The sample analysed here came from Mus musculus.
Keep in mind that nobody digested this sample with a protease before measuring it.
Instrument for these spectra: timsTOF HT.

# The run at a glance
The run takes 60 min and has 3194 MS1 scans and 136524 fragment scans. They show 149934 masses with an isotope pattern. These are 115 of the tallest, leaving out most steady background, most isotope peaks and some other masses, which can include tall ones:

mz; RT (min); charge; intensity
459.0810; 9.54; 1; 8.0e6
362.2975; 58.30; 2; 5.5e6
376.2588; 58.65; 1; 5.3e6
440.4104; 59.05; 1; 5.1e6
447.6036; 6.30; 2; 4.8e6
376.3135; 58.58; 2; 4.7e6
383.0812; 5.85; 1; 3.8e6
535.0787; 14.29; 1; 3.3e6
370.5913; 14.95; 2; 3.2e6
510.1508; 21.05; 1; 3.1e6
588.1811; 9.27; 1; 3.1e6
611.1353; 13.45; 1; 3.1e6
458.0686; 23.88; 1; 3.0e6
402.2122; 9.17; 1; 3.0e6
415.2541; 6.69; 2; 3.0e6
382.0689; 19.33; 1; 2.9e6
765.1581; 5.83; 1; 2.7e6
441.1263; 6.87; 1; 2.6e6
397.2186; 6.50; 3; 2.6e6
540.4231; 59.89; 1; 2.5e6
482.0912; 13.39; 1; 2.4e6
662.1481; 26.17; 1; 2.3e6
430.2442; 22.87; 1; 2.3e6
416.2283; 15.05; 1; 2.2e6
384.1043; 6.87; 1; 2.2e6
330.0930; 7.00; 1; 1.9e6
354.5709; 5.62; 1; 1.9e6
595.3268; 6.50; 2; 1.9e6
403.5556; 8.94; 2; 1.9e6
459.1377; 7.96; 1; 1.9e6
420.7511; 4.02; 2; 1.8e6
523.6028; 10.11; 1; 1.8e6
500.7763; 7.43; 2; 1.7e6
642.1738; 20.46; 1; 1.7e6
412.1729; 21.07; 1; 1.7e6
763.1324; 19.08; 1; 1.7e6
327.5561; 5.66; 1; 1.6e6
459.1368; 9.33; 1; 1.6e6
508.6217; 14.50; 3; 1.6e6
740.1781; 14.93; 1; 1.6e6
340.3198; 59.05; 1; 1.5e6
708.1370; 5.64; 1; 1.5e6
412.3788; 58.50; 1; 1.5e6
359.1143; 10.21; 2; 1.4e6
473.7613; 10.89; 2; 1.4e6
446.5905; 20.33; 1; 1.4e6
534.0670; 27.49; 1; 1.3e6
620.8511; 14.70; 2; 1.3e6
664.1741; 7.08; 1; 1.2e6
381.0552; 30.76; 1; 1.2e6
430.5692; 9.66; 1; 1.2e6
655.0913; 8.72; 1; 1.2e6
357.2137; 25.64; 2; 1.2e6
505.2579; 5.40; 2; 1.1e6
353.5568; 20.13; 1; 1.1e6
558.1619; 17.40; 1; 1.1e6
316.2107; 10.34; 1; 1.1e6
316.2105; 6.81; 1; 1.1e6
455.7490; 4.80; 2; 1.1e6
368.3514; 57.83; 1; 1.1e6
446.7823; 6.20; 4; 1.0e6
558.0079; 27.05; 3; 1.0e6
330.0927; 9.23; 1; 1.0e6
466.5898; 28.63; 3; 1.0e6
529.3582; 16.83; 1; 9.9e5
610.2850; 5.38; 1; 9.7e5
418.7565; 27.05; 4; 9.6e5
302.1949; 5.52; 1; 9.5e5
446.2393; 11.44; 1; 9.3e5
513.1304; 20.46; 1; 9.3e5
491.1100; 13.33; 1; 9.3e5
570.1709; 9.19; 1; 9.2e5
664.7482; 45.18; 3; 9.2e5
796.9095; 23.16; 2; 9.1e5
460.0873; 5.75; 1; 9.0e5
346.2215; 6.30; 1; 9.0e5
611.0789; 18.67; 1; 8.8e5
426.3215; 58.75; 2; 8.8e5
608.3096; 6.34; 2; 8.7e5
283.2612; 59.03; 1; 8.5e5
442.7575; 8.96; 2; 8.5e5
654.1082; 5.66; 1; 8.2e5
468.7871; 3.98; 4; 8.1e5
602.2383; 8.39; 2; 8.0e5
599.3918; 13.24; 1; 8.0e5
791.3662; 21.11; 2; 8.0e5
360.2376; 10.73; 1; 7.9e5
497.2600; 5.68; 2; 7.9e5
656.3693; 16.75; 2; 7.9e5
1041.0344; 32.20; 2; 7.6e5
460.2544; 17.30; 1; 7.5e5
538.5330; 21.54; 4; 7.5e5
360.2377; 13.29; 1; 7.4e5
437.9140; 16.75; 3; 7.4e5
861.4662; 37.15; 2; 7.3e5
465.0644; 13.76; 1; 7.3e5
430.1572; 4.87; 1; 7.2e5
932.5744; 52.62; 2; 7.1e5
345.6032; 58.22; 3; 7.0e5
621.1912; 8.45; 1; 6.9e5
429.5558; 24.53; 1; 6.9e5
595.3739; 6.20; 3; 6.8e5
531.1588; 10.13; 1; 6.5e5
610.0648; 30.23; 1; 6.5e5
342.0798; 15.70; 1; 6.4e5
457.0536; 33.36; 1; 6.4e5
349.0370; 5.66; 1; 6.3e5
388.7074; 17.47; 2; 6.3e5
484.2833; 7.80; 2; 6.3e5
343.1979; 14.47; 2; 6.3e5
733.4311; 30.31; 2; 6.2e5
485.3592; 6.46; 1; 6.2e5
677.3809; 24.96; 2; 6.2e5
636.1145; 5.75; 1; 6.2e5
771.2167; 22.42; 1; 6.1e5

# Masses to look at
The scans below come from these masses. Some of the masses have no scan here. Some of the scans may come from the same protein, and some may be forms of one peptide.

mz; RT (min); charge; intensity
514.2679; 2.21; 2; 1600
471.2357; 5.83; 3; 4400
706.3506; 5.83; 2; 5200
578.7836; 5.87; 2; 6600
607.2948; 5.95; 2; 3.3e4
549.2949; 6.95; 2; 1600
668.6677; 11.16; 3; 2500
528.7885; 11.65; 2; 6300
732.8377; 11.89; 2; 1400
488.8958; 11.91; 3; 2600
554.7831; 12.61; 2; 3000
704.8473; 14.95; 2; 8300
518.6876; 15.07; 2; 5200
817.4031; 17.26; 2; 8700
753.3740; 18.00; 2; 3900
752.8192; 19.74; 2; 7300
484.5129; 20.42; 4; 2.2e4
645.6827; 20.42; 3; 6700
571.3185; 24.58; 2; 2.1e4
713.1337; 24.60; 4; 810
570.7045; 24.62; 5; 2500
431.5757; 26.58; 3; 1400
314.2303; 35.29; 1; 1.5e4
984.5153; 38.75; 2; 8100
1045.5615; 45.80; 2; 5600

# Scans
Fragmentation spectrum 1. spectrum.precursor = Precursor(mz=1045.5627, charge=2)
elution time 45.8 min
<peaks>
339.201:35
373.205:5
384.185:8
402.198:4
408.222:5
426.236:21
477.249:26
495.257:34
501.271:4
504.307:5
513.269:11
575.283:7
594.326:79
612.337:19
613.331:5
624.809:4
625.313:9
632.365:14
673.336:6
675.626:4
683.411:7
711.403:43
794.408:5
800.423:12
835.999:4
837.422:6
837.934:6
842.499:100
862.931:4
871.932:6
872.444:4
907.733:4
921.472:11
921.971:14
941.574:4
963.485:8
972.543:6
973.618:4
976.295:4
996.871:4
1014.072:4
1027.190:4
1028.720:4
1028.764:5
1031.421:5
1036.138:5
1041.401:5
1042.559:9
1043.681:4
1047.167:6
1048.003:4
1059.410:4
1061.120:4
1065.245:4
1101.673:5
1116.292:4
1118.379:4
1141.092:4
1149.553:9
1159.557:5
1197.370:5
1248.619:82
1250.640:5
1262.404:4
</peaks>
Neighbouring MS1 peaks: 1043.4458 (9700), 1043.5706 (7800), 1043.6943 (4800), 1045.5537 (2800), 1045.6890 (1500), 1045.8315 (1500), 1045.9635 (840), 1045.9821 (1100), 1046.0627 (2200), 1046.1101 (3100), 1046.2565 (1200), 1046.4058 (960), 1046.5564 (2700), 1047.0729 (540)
What each peak is: 842.499 -> y8, 1248.619 -> b11, 339.201 -> PIQ internal, 426.236 -> PIQS internal, 612.337 -> PIQSSV internal, 632.365 -> y6, 921.971 -> b17-NH3++, 800.423 -> b7, 513.269 -> PIQSS internal, 921.472 -> b17-H2O++, 1149.553 -> b10, 963.485 -> b8, 575.283 -> b10++, 837.422 -> b15++, 673.336 -> b12++, 871.932 -> b16-H2O++, 373.205 -> SSVV internal, 504.307 -> y5, 402.198 -> QSSV internal, 872.444 -> b16-NH3++, 941.574 -> y9, 624.809 -> b11++
Peptide call: (+42.01)-ARTTSQLYDAVPIQSSVVL (probable, 90%)
From: 3-phosphoinositide-dependent protein kinase 1 (Pdpk1, Q9Z2A0)

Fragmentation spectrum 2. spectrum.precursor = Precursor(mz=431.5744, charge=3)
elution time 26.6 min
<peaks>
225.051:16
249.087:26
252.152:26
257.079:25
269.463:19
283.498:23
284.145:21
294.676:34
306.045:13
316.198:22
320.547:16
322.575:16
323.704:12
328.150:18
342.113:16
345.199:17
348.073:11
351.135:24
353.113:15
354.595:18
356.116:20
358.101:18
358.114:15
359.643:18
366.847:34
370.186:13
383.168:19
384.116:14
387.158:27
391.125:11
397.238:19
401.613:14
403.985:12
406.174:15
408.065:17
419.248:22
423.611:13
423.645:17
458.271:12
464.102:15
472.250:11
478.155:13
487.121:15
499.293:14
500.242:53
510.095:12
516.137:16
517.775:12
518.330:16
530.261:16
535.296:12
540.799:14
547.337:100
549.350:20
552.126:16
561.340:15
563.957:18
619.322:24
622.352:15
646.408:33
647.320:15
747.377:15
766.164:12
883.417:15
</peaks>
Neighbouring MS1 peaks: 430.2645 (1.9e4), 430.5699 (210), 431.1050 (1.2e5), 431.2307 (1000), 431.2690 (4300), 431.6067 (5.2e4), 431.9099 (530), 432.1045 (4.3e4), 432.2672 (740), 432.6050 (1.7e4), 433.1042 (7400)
What each peak is: 547.337 -> y4, 500.242 -> b4, 646.408 -> y5, 387.158 -> b3, 397.238 -> y6++, 323.704 -> y5++, 472.250 -> a4
Peptide call: DRDLFVMRLK (probable, 90%)
From: Eukaryotic translation initiation factor 3 subunit A (Eif3a, P23116)

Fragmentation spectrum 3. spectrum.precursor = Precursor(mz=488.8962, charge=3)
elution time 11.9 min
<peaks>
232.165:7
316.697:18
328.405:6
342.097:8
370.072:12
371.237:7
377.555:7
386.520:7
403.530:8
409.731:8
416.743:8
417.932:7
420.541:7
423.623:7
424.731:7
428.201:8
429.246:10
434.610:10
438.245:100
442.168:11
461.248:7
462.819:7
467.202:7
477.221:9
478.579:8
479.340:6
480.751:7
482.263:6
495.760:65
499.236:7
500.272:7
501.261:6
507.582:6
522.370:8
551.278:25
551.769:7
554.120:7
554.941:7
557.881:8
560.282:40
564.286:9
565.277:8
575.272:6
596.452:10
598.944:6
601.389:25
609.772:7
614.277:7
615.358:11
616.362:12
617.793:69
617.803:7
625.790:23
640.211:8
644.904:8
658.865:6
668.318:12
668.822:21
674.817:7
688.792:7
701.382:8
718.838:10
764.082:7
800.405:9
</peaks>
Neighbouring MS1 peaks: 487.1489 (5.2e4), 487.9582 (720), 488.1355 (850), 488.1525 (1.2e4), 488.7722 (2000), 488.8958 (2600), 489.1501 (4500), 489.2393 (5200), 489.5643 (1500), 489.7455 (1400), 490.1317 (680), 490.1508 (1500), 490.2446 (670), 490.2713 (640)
What each peak is: 438.245 -> y7++, 617.793 -> y10++, 495.760 -> y8++, 560.282 -> y9++, 551.278 -> y9-H2O++, 316.697 -> y5++, 668.318 -> y11++, 615.358 -> y5-NH3, 429.246 -> y7-H2O++, 409.731 -> y6++, 551.769 -> y9-NH3++
Peptide call: ETDEDGWTTVRR (confident, 99%)
From: Eukaryotic translation initiation factor 3 subunit A (Eif3a, P23116)

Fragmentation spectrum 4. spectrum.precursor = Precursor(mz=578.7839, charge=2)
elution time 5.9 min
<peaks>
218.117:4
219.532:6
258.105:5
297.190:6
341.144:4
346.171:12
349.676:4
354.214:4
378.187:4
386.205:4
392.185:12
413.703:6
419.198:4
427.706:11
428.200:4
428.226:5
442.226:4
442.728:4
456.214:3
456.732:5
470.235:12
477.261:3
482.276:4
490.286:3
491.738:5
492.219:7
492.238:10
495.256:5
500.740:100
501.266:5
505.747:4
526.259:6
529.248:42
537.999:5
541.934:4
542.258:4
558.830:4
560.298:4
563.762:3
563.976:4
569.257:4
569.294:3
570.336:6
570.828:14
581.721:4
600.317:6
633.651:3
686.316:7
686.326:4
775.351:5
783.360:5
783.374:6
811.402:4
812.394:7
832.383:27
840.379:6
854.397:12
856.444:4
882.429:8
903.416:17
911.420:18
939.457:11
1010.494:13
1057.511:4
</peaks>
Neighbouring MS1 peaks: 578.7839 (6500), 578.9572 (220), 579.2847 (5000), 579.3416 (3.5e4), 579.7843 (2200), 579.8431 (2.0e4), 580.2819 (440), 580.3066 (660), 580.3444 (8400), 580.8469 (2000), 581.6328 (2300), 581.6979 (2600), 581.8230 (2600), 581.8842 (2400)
What each peak is: 500.740 -> y11++, 529.248 -> y12++, 832.383 -> y9, 903.416 -> y10, 1010.494 -> b12, 346.171 -> y4, 470.235 -> b11++, 939.457 -> b11, 882.429 -> b10, 492.219 -> y11-NH3++, 775.351 -> y8, 258.105 -> y3-NH3, 491.738 -> y11-H2O++, 354.214 -> PAGK internal, 505.747 -> b12++, 811.402 -> b9, 1057.511 -> y12, 218.117 -> y2
Peptide call: VGPAGKDGEAGAQ (confident, 99%)
From: Collagen alpha-1(I) chain (Col1a1, P11087)

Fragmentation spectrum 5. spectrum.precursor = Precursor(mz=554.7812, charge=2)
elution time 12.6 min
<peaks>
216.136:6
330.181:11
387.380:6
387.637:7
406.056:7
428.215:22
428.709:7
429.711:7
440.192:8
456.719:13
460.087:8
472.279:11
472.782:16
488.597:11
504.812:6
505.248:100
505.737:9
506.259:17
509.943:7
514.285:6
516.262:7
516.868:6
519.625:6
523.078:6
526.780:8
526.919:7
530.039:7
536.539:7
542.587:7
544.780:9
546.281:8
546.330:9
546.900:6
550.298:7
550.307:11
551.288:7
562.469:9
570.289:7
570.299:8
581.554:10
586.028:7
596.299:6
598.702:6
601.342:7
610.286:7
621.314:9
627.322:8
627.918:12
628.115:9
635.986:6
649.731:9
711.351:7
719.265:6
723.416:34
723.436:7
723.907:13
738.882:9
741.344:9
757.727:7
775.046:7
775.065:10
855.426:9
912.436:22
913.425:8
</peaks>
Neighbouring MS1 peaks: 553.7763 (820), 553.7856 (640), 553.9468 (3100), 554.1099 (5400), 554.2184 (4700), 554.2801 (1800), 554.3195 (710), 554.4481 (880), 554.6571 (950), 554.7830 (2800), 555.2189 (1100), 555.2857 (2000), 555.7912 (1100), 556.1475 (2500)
What each peak is: 505.248 -> y11++, 428.215 -> y9++, 912.436 -> y10, 456.719 -> y10++, 627.322 -> y7, 570.299 -> y6
Peptide call: VPGPMGPSGPRG (probable, 90%)
From: Collagen alpha-1(I) chain (Col1a1, P11087)

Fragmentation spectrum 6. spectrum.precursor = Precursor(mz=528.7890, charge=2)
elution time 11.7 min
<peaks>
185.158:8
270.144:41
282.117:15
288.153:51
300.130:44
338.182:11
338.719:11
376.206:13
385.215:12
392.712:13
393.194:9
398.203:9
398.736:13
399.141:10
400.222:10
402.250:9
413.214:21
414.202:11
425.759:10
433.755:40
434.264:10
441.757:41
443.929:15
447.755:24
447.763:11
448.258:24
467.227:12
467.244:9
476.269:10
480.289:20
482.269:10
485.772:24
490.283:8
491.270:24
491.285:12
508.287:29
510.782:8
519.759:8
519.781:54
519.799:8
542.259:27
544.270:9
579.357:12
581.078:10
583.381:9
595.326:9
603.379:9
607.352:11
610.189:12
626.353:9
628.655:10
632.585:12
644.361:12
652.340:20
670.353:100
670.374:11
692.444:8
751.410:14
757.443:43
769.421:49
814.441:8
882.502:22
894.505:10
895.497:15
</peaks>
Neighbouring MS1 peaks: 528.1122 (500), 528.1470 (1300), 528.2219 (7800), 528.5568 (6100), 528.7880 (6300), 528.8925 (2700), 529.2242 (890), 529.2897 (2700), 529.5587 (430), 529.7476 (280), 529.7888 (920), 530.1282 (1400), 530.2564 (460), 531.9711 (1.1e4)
What each peak is: 670.353 -> y6, 519.781 -> precursor-H2O++, 288.153 -> b3, 769.421 -> y7, 300.130 -> y3, 757.443 -> b7, 441.757 -> y8++, 270.144 -> b3-H2O, 508.287 -> KELH internal, 542.259 -> y5, 491.270 -> b9++, 448.258 -> b8++ 13C, 447.755 -> b8++, 882.502 -> y8, 413.214 -> y4, 652.340 -> y6-H2O, 282.117 -> y3-H2O, 751.410 -> y7-H2O, 376.206 -> y7-H2O++, 644.361 -> b6, 385.215 -> y7++, 467.227 -> ELHS internal, 338.182 -> LHS internal, 482.269 -> b9-H2O++, 476.269 -> y9-H2O++, 894.505 -> b8, 626.353 -> b6-H2O
Peptide call: SSLVKELHSG (confident, 99%)
From: Dystrobrevin beta (Dtnb, O70585)

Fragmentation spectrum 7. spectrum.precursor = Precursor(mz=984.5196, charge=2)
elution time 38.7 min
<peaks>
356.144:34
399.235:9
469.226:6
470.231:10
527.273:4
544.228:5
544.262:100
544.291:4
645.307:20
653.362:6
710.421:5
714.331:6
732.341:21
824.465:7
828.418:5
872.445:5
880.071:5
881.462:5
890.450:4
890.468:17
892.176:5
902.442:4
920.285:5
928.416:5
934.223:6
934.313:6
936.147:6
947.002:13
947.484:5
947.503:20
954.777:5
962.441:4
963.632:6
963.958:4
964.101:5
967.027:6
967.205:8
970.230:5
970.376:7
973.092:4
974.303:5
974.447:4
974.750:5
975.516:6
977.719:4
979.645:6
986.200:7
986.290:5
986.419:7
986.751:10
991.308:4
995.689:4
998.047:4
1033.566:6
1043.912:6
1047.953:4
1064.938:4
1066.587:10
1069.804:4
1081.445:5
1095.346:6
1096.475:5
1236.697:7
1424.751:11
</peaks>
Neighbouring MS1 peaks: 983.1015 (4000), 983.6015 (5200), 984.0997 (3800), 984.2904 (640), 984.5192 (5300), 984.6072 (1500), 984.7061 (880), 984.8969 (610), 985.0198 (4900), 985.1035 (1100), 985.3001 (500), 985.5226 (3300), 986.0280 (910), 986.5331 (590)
What each peak is: 544.262 -> y5, 356.144 -> PEE internal, 732.341 -> y7, 645.307 -> y6, 947.503 -> b17++ 13C, 890.468 -> b16++, 947.002 -> b17++, 1424.751 -> b13, 1066.587 -> b9, 399.235 -> b3, 1236.697 -> b11, 824.465 -> b7, 653.362 -> b12-H2O++, 975.516 -> precursor-H2O++, 714.331 -> y7-H2O, 469.226 -> PEEL internal, 881.462 -> b16-H2O++, 710.421 -> b6, 902.442 -> y9
Peptide call: ELRPTLNELGISTPEELG (confident, 99%)
From: Cytochrome c oxidase subunit 5A, mitochondrial (Cox5a, P12787)

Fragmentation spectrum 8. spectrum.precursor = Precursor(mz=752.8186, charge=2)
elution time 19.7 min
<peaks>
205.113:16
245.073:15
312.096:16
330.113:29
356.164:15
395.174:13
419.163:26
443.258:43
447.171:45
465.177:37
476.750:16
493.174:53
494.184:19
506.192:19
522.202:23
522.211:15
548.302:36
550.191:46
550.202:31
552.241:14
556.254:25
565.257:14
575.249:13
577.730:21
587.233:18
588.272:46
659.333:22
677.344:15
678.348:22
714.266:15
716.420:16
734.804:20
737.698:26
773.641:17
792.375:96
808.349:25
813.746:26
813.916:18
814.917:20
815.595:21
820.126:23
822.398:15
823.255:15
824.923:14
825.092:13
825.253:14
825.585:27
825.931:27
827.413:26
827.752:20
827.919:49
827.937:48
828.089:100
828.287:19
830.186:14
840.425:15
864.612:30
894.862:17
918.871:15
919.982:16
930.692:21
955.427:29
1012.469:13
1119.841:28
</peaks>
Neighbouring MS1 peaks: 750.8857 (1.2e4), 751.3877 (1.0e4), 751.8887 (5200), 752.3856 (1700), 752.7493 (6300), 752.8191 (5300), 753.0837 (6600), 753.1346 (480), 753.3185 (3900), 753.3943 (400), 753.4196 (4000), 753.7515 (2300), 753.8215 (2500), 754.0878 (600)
What each peak is: 792.375 -> y8, 493.174 -> b4, 588.272 -> y11++, 548.302 -> y6, 550.202 -> b5, 330.113 -> b3, 955.427 -> y9, 522.202 -> a5, 659.333 -> y7-H2O, 577.730 -> b10-H2O++, 828.287 -> b7, 312.096 -> b3-H2O, 677.344 -> y7, 1012.469 -> y10
Peptide call: (-17.03)-QMSYGYDEKSAGVS (probable, 90%)
From: Collagen alpha-1(I) chain (Col1a1, P11087)

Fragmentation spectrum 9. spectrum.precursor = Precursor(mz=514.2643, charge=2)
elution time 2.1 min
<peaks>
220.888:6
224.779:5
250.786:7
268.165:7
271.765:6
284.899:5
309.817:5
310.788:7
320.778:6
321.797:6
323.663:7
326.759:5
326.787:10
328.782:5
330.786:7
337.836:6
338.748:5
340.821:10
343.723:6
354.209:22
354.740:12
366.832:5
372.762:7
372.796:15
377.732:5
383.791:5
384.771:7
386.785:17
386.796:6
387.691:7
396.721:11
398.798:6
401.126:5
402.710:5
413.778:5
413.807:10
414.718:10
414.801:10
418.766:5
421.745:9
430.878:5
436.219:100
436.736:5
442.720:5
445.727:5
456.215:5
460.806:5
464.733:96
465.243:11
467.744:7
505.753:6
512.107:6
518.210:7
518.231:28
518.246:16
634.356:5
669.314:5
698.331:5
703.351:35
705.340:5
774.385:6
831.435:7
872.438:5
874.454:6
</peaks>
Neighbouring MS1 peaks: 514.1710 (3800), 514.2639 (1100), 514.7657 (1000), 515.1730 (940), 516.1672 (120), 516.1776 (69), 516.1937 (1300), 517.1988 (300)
What each peak is: 436.219 -> y9++, 464.733 -> y10++, 703.351 -> y7, 518.231 -> y5, 323.663 -> y6++, 467.744 -> b10-H2O++, 387.691 -> y8++, 505.753 -> precursor-NH3++, 774.385 -> y8, 456.215 -> y10-NH3++
Peptide call: VGPAGKNGDRG (probable, 90%)
From: Collagen alpha-1(I) chain (Col1a1, P11087)

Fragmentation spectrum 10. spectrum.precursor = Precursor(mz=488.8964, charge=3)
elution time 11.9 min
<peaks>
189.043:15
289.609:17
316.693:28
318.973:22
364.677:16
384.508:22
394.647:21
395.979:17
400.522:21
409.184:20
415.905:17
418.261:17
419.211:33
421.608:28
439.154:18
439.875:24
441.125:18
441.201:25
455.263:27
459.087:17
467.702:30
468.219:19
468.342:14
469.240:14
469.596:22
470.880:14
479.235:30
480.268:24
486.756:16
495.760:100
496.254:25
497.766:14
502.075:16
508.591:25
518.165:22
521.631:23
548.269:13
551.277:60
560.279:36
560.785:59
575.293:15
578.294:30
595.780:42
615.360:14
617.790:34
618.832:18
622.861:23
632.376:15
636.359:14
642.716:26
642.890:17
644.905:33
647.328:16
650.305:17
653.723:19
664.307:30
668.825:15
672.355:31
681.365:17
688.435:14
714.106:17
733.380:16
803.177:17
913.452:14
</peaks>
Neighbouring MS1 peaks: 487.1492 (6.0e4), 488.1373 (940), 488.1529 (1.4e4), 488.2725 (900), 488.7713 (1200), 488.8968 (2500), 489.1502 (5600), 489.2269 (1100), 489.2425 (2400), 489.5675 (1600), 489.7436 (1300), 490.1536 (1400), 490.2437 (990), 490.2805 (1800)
The same precursor as scan 3 and at about the same time. Recurring here: scan 3's y5++, y8++, y9++ and y10++.
What each peak is: 495.760 -> y8++, 551.277 -> y9-H2O++, 560.279 -> y9++, 617.790 -> y10++, 316.693 -> y5++, 486.756 -> y8-H2O++, 632.376 -> y5, 615.360 -> y5-NH3
Peptide call: ETDEDGWTTVRR (probable, 90%)
From: Eukaryotic translation initiation factor 3 subunit A (Eif3a, P23116)

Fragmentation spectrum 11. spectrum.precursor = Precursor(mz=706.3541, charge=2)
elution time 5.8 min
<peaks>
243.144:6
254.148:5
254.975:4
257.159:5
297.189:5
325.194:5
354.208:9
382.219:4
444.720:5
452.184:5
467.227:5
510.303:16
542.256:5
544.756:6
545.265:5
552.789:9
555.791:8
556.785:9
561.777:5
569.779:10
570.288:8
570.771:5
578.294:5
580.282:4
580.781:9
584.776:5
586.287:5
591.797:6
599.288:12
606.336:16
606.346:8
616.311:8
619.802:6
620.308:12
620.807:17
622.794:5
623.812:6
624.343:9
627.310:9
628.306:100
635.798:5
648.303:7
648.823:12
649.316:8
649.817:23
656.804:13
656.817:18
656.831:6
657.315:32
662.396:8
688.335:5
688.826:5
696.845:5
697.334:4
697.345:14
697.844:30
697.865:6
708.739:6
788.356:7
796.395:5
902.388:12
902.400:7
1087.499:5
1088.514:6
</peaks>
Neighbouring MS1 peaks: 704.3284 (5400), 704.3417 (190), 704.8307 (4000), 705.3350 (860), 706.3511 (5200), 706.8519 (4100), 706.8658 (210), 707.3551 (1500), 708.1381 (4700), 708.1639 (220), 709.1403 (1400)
Compared with scan 9, the neutral mass is about 384.18 Da heavier. Shifted by that mass, divided by the ion's charge: scan 9's y5 to 902.400 (y9 here), y9++ to 628.306 (y13++ here), y10++ to 656.817 (y14++ here).
What each peak is: 628.306 -> y13++, 697.844 -> precursor-NH3++, 656.817 -> y14++, 620.807 -> b13++ 13C, 510.303 -> b6, 606.336 -> b7-H2O, 697.345 -> precursor-H2O++, 620.308 -> b13++, 648.823 -> b14++, 599.288 -> y6-NH3, 569.779 -> b12++, 624.343 -> b7, 616.311 -> y6, 902.400 -> y9, 648.303 -> y14-NH3++, 788.356 -> y8, 619.802 -> y13-NH3++, 243.144 -> KN internal, 254.148 -> b3, 1087.499 -> y11, 257.159 -> AGK internal, 570.771 -> y12-H2O++, 796.395 -> b9
Peptide call: VGPAGKNGDRGETGP (confident, 99%)
From: Collagen alpha-1(I) chain (Col1a1, P11087)

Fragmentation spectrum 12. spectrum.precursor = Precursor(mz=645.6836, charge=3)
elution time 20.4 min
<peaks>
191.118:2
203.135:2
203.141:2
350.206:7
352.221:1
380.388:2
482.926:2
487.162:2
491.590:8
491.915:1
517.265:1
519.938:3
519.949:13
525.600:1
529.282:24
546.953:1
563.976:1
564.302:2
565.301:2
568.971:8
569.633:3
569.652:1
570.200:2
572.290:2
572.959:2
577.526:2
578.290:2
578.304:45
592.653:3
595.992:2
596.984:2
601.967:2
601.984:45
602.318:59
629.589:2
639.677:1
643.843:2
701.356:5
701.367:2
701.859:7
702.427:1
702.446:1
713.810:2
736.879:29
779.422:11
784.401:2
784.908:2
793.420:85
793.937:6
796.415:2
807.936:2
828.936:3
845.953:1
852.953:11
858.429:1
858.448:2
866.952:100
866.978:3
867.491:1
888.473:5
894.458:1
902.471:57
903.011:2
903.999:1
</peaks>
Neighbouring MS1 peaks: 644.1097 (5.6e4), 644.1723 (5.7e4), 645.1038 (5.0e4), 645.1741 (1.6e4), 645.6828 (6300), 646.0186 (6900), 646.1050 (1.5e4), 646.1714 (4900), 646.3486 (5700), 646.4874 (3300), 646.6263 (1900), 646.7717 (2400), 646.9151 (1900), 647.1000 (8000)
What each peak is: 866.952 -> b15++, 793.420 -> b14++, 902.471 -> b16++, 736.879 -> b13++, 701.859 -> b12++ 13C, 350.206 -> y3, 701.356 -> b12++, 784.908 -> b14-NH3++, 203.141 -> y2, 784.401 -> b14-H2O++, 858.448 -> b15-NH3++, 643.843 -> b11++, 702.427 -> b6, 639.677 -> precursor-H2O+++
Peptide call: TSTRKKPERSDDALFAL (probable, 90%)
From: TOM1-like protein 2 (Tom1l2, Q5SRX1)

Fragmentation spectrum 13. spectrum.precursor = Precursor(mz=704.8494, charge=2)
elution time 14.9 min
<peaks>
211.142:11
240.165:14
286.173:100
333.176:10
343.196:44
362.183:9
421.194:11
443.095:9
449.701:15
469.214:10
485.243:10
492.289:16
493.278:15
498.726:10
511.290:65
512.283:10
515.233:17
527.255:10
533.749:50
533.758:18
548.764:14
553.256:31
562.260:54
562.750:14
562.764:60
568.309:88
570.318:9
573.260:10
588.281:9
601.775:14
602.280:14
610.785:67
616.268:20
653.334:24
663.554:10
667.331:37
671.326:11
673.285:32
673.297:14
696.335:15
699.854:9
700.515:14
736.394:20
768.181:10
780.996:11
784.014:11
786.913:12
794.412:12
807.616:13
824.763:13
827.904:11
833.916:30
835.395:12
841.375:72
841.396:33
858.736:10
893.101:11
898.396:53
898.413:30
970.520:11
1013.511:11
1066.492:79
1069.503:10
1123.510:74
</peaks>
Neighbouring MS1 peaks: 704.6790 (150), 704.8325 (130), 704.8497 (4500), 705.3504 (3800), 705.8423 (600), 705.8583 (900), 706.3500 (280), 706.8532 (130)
What each peak is: 286.173 -> y3, 568.309 -> y7, 1066.492 -> b12, 1123.510 -> b13, 841.375 -> b9, 610.785 -> b14++, 511.290 -> y6, 562.764 -> b13++ 13C, 562.260 -> b13++, 898.396 -> b10, 533.749 -> b12++, 343.196 -> y4, 667.331 -> b15++, 673.285 -> b7, 553.256 -> b13-H2O++, 736.394 -> y9, 616.268 -> b6, 449.701 -> b10++, 696.335 -> precursor-NH3++, 602.280 -> b14-NH3++, 601.775 -> b14-H2O++, 421.194 -> b9++, 211.142 -> PI internal
Peptide call: GDRGETGPAGPAGPIG (confident, 99%)
From: Collagen alpha-1(I) chain (Col1a1, P11087)

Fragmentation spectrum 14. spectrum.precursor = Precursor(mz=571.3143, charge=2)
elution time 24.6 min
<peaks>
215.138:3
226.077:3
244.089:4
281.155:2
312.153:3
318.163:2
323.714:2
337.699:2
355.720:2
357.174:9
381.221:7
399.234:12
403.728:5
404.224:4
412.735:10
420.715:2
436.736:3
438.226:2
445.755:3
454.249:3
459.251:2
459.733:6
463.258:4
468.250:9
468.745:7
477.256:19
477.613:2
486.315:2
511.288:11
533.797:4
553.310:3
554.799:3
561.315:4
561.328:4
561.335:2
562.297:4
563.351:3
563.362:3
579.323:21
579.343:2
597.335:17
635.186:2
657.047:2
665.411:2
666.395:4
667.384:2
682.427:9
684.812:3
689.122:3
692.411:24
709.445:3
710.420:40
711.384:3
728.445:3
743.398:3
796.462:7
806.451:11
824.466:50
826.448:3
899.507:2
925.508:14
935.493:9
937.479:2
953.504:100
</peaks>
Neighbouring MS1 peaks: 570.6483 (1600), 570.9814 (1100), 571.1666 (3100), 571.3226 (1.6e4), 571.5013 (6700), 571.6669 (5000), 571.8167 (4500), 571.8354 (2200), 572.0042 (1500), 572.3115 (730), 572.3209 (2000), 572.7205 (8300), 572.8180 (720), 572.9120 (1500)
Compared with scan 7, this peptide measures about 826.41 Da lighter. The peaks in common include scan 7's b3, b6 and b7. Moved by the same mass, divided by the ion's charge: that scan's b16++ to 477.256 (b8++ here), b17++ to 533.797 (b9++ here).
What each peak is: 953.504 -> b8, 824.466 -> b7, 710.420 -> b6, 692.411 -> b6-H2O, 579.323 -> b5-H2O, 477.256 -> b8++, 597.335 -> b5, 925.508 -> a8, 399.234 -> b3, 806.451 -> b7-H2O, 412.735 -> b7++, 357.174 -> LNE internal, 935.493 -> b8-H2O, 682.427 -> a6, 468.250 -> b8-H2O++, 381.221 -> b3-H2O, 468.745 -> b8-NH3++, 796.462 -> a7, 403.728 -> b7-H2O++, 404.224 -> b7-NH3++, 533.797 -> b9++, 215.138 -> a2, 743.398 -> y7, 318.163 -> y3
Peptide call: ELRPTLNELG (confident, 99%)
From: Cytochrome c oxidase subunit 5A, mitochondrial (Cox5a, P12787)

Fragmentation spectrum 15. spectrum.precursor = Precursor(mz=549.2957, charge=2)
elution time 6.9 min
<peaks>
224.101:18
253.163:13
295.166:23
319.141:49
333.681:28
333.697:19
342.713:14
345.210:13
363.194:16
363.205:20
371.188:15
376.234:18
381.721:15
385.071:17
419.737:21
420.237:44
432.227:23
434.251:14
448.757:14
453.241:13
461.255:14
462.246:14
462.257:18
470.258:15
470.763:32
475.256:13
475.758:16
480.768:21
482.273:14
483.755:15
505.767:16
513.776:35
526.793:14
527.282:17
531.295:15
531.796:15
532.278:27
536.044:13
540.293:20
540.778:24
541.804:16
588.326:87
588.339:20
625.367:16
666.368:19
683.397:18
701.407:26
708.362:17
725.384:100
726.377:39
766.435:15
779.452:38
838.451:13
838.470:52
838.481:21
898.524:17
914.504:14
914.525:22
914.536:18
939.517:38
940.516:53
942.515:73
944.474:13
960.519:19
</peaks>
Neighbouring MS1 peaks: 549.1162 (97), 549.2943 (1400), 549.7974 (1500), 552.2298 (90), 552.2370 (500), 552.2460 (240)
What each peak is: 725.384 -> y5, 588.326 -> y4, 942.515 -> b8, 838.470 -> y6, 319.141 -> y2, 939.517 -> y7, 779.452 -> b7, 513.776 -> y8++, 540.778 -> precursor-NH3++, 432.227 -> y3, 914.525 -> a8, 419.737 -> y6++, 540.293 -> precursor-H2O++, 666.368 -> b6, 708.362 -> y5-NH3, 363.194 -> y5++, 381.721 -> b7-NH3++, 470.258 -> y7++, 461.255 -> y7-H2O++
Peptide call: ASTLHRLYH (confident, 99%)
From: Eukaryotic translation initiation factor 3 subunit A (Eif3a, P23116)

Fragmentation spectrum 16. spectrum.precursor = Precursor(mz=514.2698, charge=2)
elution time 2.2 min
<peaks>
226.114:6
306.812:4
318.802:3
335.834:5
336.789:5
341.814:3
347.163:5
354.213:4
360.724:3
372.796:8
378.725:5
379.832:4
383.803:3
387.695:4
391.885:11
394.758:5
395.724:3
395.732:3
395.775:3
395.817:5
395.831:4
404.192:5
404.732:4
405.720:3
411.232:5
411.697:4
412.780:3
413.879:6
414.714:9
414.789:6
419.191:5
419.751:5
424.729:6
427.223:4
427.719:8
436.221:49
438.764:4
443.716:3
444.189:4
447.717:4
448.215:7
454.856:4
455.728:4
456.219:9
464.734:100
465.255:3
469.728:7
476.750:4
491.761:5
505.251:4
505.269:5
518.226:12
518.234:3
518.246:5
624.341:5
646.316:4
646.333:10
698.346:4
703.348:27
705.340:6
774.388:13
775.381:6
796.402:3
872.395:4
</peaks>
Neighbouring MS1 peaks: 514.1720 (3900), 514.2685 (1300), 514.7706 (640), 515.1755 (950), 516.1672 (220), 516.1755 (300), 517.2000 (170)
Same precursor as scan 9 and at about the same time. The peaks in common include that scan's y5, y7, y8, y8++, y9++ and y10++.
What each peak is: 464.734 -> y10++, 436.221 -> y9++, 703.348 -> y7, 774.388 -> y8, 646.333 -> y6, 456.219 -> y10-NH3++, 624.341 -> b7, 404.192 -> y4, 347.163 -> y3, 505.269 -> precursor-H2O++, 387.695 -> y8++, 476.750 -> b10++, 427.223 -> y9-H2O++, 354.213 -> PAGK internal, 455.728 -> y10-H2O++, 796.402 -> b9, 518.234 -> y5
Peptide call: VGPAGKNGDRG (confident, 99%)
From: Collagen alpha-1(I) chain (Col1a1, P11087)

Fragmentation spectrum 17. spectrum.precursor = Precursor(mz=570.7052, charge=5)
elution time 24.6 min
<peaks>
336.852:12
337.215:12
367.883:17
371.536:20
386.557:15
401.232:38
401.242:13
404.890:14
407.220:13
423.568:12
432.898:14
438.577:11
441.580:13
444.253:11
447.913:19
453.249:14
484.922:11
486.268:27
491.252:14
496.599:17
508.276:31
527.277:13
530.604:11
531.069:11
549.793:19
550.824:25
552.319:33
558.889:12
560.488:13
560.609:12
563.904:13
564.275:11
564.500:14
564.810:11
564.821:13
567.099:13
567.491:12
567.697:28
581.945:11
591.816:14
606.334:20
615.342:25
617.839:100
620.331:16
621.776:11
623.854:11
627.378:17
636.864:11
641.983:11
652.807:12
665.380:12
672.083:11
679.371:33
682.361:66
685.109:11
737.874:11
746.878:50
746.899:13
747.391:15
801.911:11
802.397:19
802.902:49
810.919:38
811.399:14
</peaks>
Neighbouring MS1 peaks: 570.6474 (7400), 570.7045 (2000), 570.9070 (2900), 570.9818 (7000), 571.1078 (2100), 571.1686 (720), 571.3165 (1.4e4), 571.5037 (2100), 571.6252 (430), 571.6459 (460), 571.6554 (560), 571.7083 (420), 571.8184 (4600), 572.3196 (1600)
What each peak is: 617.839 -> y10++, 682.361 -> y11++, 746.878 -> y12++, 401.232 -> y7-H2O++, 810.919 -> y13++, 679.371 -> b11++, 552.319 -> y9++, 508.276 -> b8++, 486.268 -> b4, 615.342 -> b10++, 606.334 -> b10-H2O++, 802.397 -> y13-NH3++, 453.249 -> b11+++, 564.821 -> b9++, 567.099 -> precursor-H2O^5, 737.874 -> y12-H2O++, 444.253 -> STRV internal, 801.911 -> y13-H2O++
Peptide call: LSREMRKNLTQEEMQRMSTRVLL (probable, 90%)
From: Eukaryotic translation initiation factor 3 subunit A (Eif3a, P23116)

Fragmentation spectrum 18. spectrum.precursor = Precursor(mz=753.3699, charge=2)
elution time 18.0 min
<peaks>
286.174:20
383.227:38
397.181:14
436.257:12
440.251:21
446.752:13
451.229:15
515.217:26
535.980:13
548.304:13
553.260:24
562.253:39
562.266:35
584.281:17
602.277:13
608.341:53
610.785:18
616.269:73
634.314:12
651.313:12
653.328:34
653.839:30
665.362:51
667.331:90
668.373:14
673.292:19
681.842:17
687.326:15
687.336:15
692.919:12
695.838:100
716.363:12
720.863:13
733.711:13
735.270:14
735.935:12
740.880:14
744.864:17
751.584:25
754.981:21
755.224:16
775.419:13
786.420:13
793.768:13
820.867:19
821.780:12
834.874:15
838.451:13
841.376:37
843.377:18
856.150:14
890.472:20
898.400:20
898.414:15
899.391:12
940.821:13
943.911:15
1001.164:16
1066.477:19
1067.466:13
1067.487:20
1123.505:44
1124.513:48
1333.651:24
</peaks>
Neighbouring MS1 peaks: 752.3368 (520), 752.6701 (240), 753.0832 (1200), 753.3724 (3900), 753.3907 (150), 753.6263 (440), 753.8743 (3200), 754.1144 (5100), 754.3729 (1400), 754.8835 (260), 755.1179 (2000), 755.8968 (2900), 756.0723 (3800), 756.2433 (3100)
Relative to scan 13, the neutral mass is about 97.04 Da heavier. The peaks in common include scan 13's b7, b9, b10, b12, b13, b13++, b14++ and b15++. Moved by the same mass: that scan's y6 to 608.341 (y7 here), y7 to 665.362 (y8 here).
What each peak is: 695.838 -> b16++, 667.331 -> b15++, 616.269 -> b6, 608.341 -> y7, 665.362 -> y8, 1124.513 -> b13 13C, 1123.505 -> b13, 383.227 -> y4, 841.376 -> b9, 562.266 -> b13++, 515.217 -> b5, 553.260 -> b13-H2O++, 1333.651 -> b15, 440.251 -> y5, 1067.487 -> b12 13C, 890.472 -> y11, 286.174 -> y3, 898.400 -> b10, 673.292 -> b7, 1066.477 -> b12, 610.785 -> b14++, 744.864 -> precursor-NH3++, 687.326 -> b16-NH3++, 451.229 -> PAGPAG internal, 602.277 -> b14-NH3++, 436.257 -> PAGPI internal
Peptide call: GDRGETGPAGPAGPIGP (confident, 99%)
From: Collagen alpha-1(I) chain (Col1a1, P11087)

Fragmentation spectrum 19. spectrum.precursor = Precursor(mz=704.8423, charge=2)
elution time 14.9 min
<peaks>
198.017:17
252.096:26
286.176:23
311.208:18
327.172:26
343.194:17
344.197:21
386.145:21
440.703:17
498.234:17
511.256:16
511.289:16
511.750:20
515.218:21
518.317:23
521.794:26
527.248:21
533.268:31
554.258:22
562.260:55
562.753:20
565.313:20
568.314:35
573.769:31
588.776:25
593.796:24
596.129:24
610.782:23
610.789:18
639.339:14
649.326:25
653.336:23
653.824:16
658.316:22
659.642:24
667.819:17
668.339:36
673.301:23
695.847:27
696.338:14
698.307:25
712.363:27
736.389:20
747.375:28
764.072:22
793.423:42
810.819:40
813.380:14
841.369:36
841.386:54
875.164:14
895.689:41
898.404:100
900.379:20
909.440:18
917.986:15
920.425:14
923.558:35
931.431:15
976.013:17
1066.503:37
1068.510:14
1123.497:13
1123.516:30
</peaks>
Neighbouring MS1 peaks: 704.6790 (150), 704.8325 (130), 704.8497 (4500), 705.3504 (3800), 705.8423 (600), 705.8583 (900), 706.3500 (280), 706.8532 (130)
Same precursor as scan 13 and at about the same time. The peaks in common include that scan's b13, b13++, b14++, y3, y4, y6, y7 and y9.
What each peak is: 898.404 -> b10, 562.260 -> b13++, 841.386 -> b9, 793.423 -> y10, 1066.503 -> b12, 568.314 -> y7, 1123.516 -> b13, 695.847 -> precursor-H2O++, 286.176 -> y3, 673.301 -> b7, 658.316 -> b15-H2O++, 515.218 -> b5, 736.389 -> y9, 610.789 -> b14++, 343.194 -> y4, 440.703 -> b10-H2O++, 498.234 -> b11++, 667.819 -> y15-NH3++, 511.289 -> y6, 639.339 -> y8, 696.338 -> precursor-NH3++
Peptide call: GDRGETGPAGPAGPIG (confident, 99%)
From: Collagen alpha-1(I) chain (Col1a1, P11087)

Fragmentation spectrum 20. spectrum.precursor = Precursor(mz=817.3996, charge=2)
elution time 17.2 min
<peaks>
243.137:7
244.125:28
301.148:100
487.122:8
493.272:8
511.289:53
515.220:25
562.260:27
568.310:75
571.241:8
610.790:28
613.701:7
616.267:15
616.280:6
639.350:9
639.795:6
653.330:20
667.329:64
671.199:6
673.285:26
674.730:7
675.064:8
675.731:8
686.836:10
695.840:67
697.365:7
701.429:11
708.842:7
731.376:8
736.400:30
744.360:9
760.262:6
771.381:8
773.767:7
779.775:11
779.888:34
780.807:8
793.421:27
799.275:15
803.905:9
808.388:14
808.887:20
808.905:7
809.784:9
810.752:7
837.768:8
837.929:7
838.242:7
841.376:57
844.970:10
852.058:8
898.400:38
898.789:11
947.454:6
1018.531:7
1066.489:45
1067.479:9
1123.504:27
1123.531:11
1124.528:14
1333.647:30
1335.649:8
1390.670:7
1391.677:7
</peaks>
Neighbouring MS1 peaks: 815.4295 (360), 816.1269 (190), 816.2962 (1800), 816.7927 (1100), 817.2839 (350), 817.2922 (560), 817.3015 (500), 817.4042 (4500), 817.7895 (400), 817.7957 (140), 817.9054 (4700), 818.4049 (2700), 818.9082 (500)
Against scan 18, the neutral mass is about 128.06 Da heavier. Shared peaks include scan 18's b10, b12, b13, b13++, b14++, b15, b15++ and b16++. Moved by the same mass: that scan's y4 to 511.289 (y6 here), y5 to 568.310 (y7 here), y7 to 736.400 (y9 here), y8 to 793.421 (y10 here), y11 to 1018.531 (y13 here).
What each peak is: 301.148 -> y4, 568.310 -> y7, 695.840 -> b16++, 667.329 -> b15++, 841.376 -> b9, 511.289 -> y6, 1066.489 -> b12, 898.400 -> b10, 779.888 -> b18++, 736.400 -> y9, 1333.647 -> b15, 244.125 -> y3, 610.790 -> b14++, 562.260 -> b13++, 793.421 -> y10, 1123.504 -> b13, 673.285 -> b7, 515.220 -> b5, 808.887 -> precursor-NH3++, 616.267 -> b6, 808.388 -> precursor-H2O++, 686.836 -> b16-H2O++, 744.360 -> b17++, 639.350 -> y8, 731.376 -> y17++, 771.381 -> b18-NH3++, 1390.670 -> b16, 1391.677 -> b16 13C, 1018.531 -> y13
Peptide call: GDRGETGPAGPAGPIGPAG (confident, 99%)
From: Collagen alpha-1(I) chain (Col1a1, P11087)

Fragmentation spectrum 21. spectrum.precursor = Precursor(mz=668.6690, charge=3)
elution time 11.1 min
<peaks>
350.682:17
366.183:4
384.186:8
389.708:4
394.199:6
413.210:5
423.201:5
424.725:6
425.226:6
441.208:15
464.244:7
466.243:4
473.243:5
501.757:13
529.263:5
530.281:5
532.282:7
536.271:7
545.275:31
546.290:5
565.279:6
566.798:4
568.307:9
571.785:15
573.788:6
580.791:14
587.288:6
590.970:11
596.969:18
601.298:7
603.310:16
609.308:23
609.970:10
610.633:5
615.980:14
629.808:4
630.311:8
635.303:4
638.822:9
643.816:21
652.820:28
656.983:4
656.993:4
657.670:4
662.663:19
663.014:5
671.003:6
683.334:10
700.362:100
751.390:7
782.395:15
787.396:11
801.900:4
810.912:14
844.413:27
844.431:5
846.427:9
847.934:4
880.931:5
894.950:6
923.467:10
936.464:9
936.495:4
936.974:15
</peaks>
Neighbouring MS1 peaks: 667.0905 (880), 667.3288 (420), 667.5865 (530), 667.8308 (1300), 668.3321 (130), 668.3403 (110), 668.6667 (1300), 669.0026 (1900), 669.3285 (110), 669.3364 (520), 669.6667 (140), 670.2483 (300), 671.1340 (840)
What each peak is: 700.362 -> y7, 545.275 -> b13++, 652.820 -> b16++, 844.413 -> y9, 609.308 -> b15++, 643.816 -> b16-H2O++, 662.663 -> precursor-H2O+++, 596.969 -> y20+++, 350.682 -> y7++, 603.310 -> y6, 571.785 -> b14-H2O++, 782.395 -> y17++, 441.208 -> b6, 580.791 -> b14++, 810.912 -> y18++, 615.980 -> y21+++, 501.757 -> b12++, 787.396 -> y8, 683.334 -> y7-NH3, 923.467 -> y21++, 936.464 -> b22++, 846.427 -> y19++, 568.307 -> PGKDGL internal, 384.186 -> b5, 751.390 -> b9, 536.271 -> b13-H2O++, 464.244 -> b11-H2O++, 894.950 -> y20++, 425.226 -> b10++ 13C, 424.725 -> b10++, 394.199 -> y8++, 546.290 -> y5, 529.263 -> y5-NH3, 473.243 -> b11++, 423.201 -> b6-H2O, 801.900 -> y18-H2O++, 366.183 -> b5-H2O
Peptide call: ASGPAGPRGPPGSAGSPGKDGLN (confident, 99%)
From: Collagen alpha-1(I) chain (Col1a1, P11087)

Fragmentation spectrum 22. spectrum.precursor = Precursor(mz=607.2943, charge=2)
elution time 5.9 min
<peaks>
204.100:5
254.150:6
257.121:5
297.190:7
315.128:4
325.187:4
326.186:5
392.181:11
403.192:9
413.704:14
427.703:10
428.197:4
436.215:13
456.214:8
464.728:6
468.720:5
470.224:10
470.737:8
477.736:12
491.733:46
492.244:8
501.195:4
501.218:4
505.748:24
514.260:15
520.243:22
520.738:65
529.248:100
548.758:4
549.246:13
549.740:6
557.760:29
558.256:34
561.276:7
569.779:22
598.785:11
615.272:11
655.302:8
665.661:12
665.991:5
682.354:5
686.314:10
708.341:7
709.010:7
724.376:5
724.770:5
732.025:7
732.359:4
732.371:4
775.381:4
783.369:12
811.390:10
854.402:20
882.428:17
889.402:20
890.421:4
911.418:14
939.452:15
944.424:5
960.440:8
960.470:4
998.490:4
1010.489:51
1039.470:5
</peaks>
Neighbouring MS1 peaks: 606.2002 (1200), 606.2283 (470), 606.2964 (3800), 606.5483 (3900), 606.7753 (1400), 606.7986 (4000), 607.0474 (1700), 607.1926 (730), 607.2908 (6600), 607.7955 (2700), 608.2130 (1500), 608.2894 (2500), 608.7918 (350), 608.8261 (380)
Against scan 4, the neutral mass is about 57.02 Da heavier. Shared peaks include that scan's b9, b10, b11, b11++, b12 and b12++. Shifted by that mass, divided by the ion's charge: scan 4's y4 to 403.192 (y5 here), y9 to 889.402 (y10 here), y10 to 960.440 (y11 here), y11++ to 529.248 (y12++ here), y12++ to 557.760 (y13++ here).
What each peak is: 529.248 -> y12++, 520.738 -> y12-NH3++, 1010.489 -> b12, 557.760 -> y13++, 505.748 -> b12++, 569.779 -> b13++, 520.243 -> y12-H2O++, 889.402 -> y10, 882.428 -> b10, 939.452 -> b11, 549.246 -> y13-NH3++, 598.785 -> precursor-NH3++, 811.390 -> b9, 470.224 -> b11++, 403.192 -> y5, 960.440 -> y11, 297.190 -> a4, 254.150 -> b3, 1039.470 -> y12-H2O, 204.100 -> y2, 682.354 -> b8, 325.187 -> b4, 548.758 -> y13-H2O++, 315.128 -> y4-NH3
Peptide call: VGPAGKDGEAGAQG (confident, 99%)
From: Collagen alpha-1(I) chain (Col1a1, P11087)

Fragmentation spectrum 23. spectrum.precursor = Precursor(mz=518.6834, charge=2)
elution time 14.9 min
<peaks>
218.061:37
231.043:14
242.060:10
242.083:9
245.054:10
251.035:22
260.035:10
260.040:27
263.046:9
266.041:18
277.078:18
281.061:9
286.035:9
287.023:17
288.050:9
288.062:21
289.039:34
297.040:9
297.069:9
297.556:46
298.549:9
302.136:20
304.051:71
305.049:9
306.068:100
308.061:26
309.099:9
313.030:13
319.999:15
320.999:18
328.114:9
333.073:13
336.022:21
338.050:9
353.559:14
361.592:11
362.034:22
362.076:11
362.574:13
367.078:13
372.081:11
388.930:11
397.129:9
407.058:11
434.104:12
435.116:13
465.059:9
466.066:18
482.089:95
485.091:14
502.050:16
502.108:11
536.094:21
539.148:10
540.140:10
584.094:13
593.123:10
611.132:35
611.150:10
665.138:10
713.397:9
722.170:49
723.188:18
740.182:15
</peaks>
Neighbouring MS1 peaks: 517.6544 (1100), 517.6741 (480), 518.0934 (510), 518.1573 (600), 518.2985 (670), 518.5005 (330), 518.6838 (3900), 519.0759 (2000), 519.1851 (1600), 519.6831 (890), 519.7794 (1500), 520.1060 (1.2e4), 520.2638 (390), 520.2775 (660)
What each peak is: 218.061 -> b3, 435.116 -> b6
Peptide call: GGCCGGSGNNPN (possible, 60%)
From: Xanthine dehydrogenase/oxidase (Xdh, Q00519), if the peptide is right

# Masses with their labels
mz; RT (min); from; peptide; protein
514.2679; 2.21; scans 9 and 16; VGPAGKNGDRG; Col1a1
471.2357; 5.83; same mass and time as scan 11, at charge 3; VGPAGKNGDRGETGP; Col1a1
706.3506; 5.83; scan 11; VGPAGKNGDRGETGP; Col1a1
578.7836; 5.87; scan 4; VGPAGKDGEAGAQ; Col1a1
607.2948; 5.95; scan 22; VGPAGKDGEAGAQG; Col1a1
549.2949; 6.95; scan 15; ASTLHRLYH; Eif3a
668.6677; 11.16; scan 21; ASGPAGPRGPPGSAGSPGKDGLN; Col1a1
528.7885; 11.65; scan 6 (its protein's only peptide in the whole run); SSLVKELHSG; Dtnb (rests on one peptide)
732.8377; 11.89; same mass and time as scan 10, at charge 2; ETDEDGWTTVRR; Eif3a
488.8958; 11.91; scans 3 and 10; ETDEDGWTTVRR; Eif3a
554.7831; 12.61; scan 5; VPGPMGPSGPRG; Col1a1
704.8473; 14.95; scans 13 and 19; GDRGETGPAGPAGPIG; Col1a1
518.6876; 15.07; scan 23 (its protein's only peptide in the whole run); GGCCGGSGNNPN (uncertain); Xdh, if the peptide is right (rests on one peptide)
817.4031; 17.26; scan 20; GDRGETGPAGPAGPIGPAG; Col1a1
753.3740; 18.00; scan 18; GDRGETGPAGPAGPIGP; Col1a1
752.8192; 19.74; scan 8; (-17.03)-QMSYGYDEKSAGVS; Col1a1
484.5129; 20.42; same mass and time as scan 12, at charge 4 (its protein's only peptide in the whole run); TSTRKKPERSDDALFAL; Tom1l2 (rests on one peptide)
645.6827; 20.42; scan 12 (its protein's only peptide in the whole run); TSTRKKPERSDDALFAL; Tom1l2 (rests on one peptide)
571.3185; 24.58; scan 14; ELRPTLNELG; Cox5a
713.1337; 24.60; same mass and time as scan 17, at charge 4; LSREMRKNLTQEEMQRMSTRVLL; Eif3a
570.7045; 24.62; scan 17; LSREMRKNLTQEEMQRMSTRVLL; Eif3a
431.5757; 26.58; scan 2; DRDLFVMRLK; Eif3a
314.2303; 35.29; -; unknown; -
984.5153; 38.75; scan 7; ELRPTLNELGISTPEELG; Cox5a
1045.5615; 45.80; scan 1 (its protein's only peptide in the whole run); (+42.01)-ARTTSQLYDAVPIQSSVVL; Pdpk1 (rests on one peptide)

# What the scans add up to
- Scans 2, 3, 10, 15 and 17: 4 peptides of Eukaryotic translation initiation factor 3 subunit A (Eif3a, P23116). These scans cover residues 293-324, 756-765 and 1333-1344 of its 1344 residues.
- Scans 4, 5, 8, 9, 11, 13, 16, 18, 19, 20, 21 and 22: 10 peptides of Collagen alpha-1(I) chain (Col1a1, P11087). These scans cover residues 152-177, 596-609, 1046-1071 and 1123-1145 of its 1453 residues.
- Scans 7 and 14: 2 peptides of Cytochrome c oxidase subunit 5A, mitochondrial (Cox5a, P12787). These scans cover residues 125-142 of its 146 residues.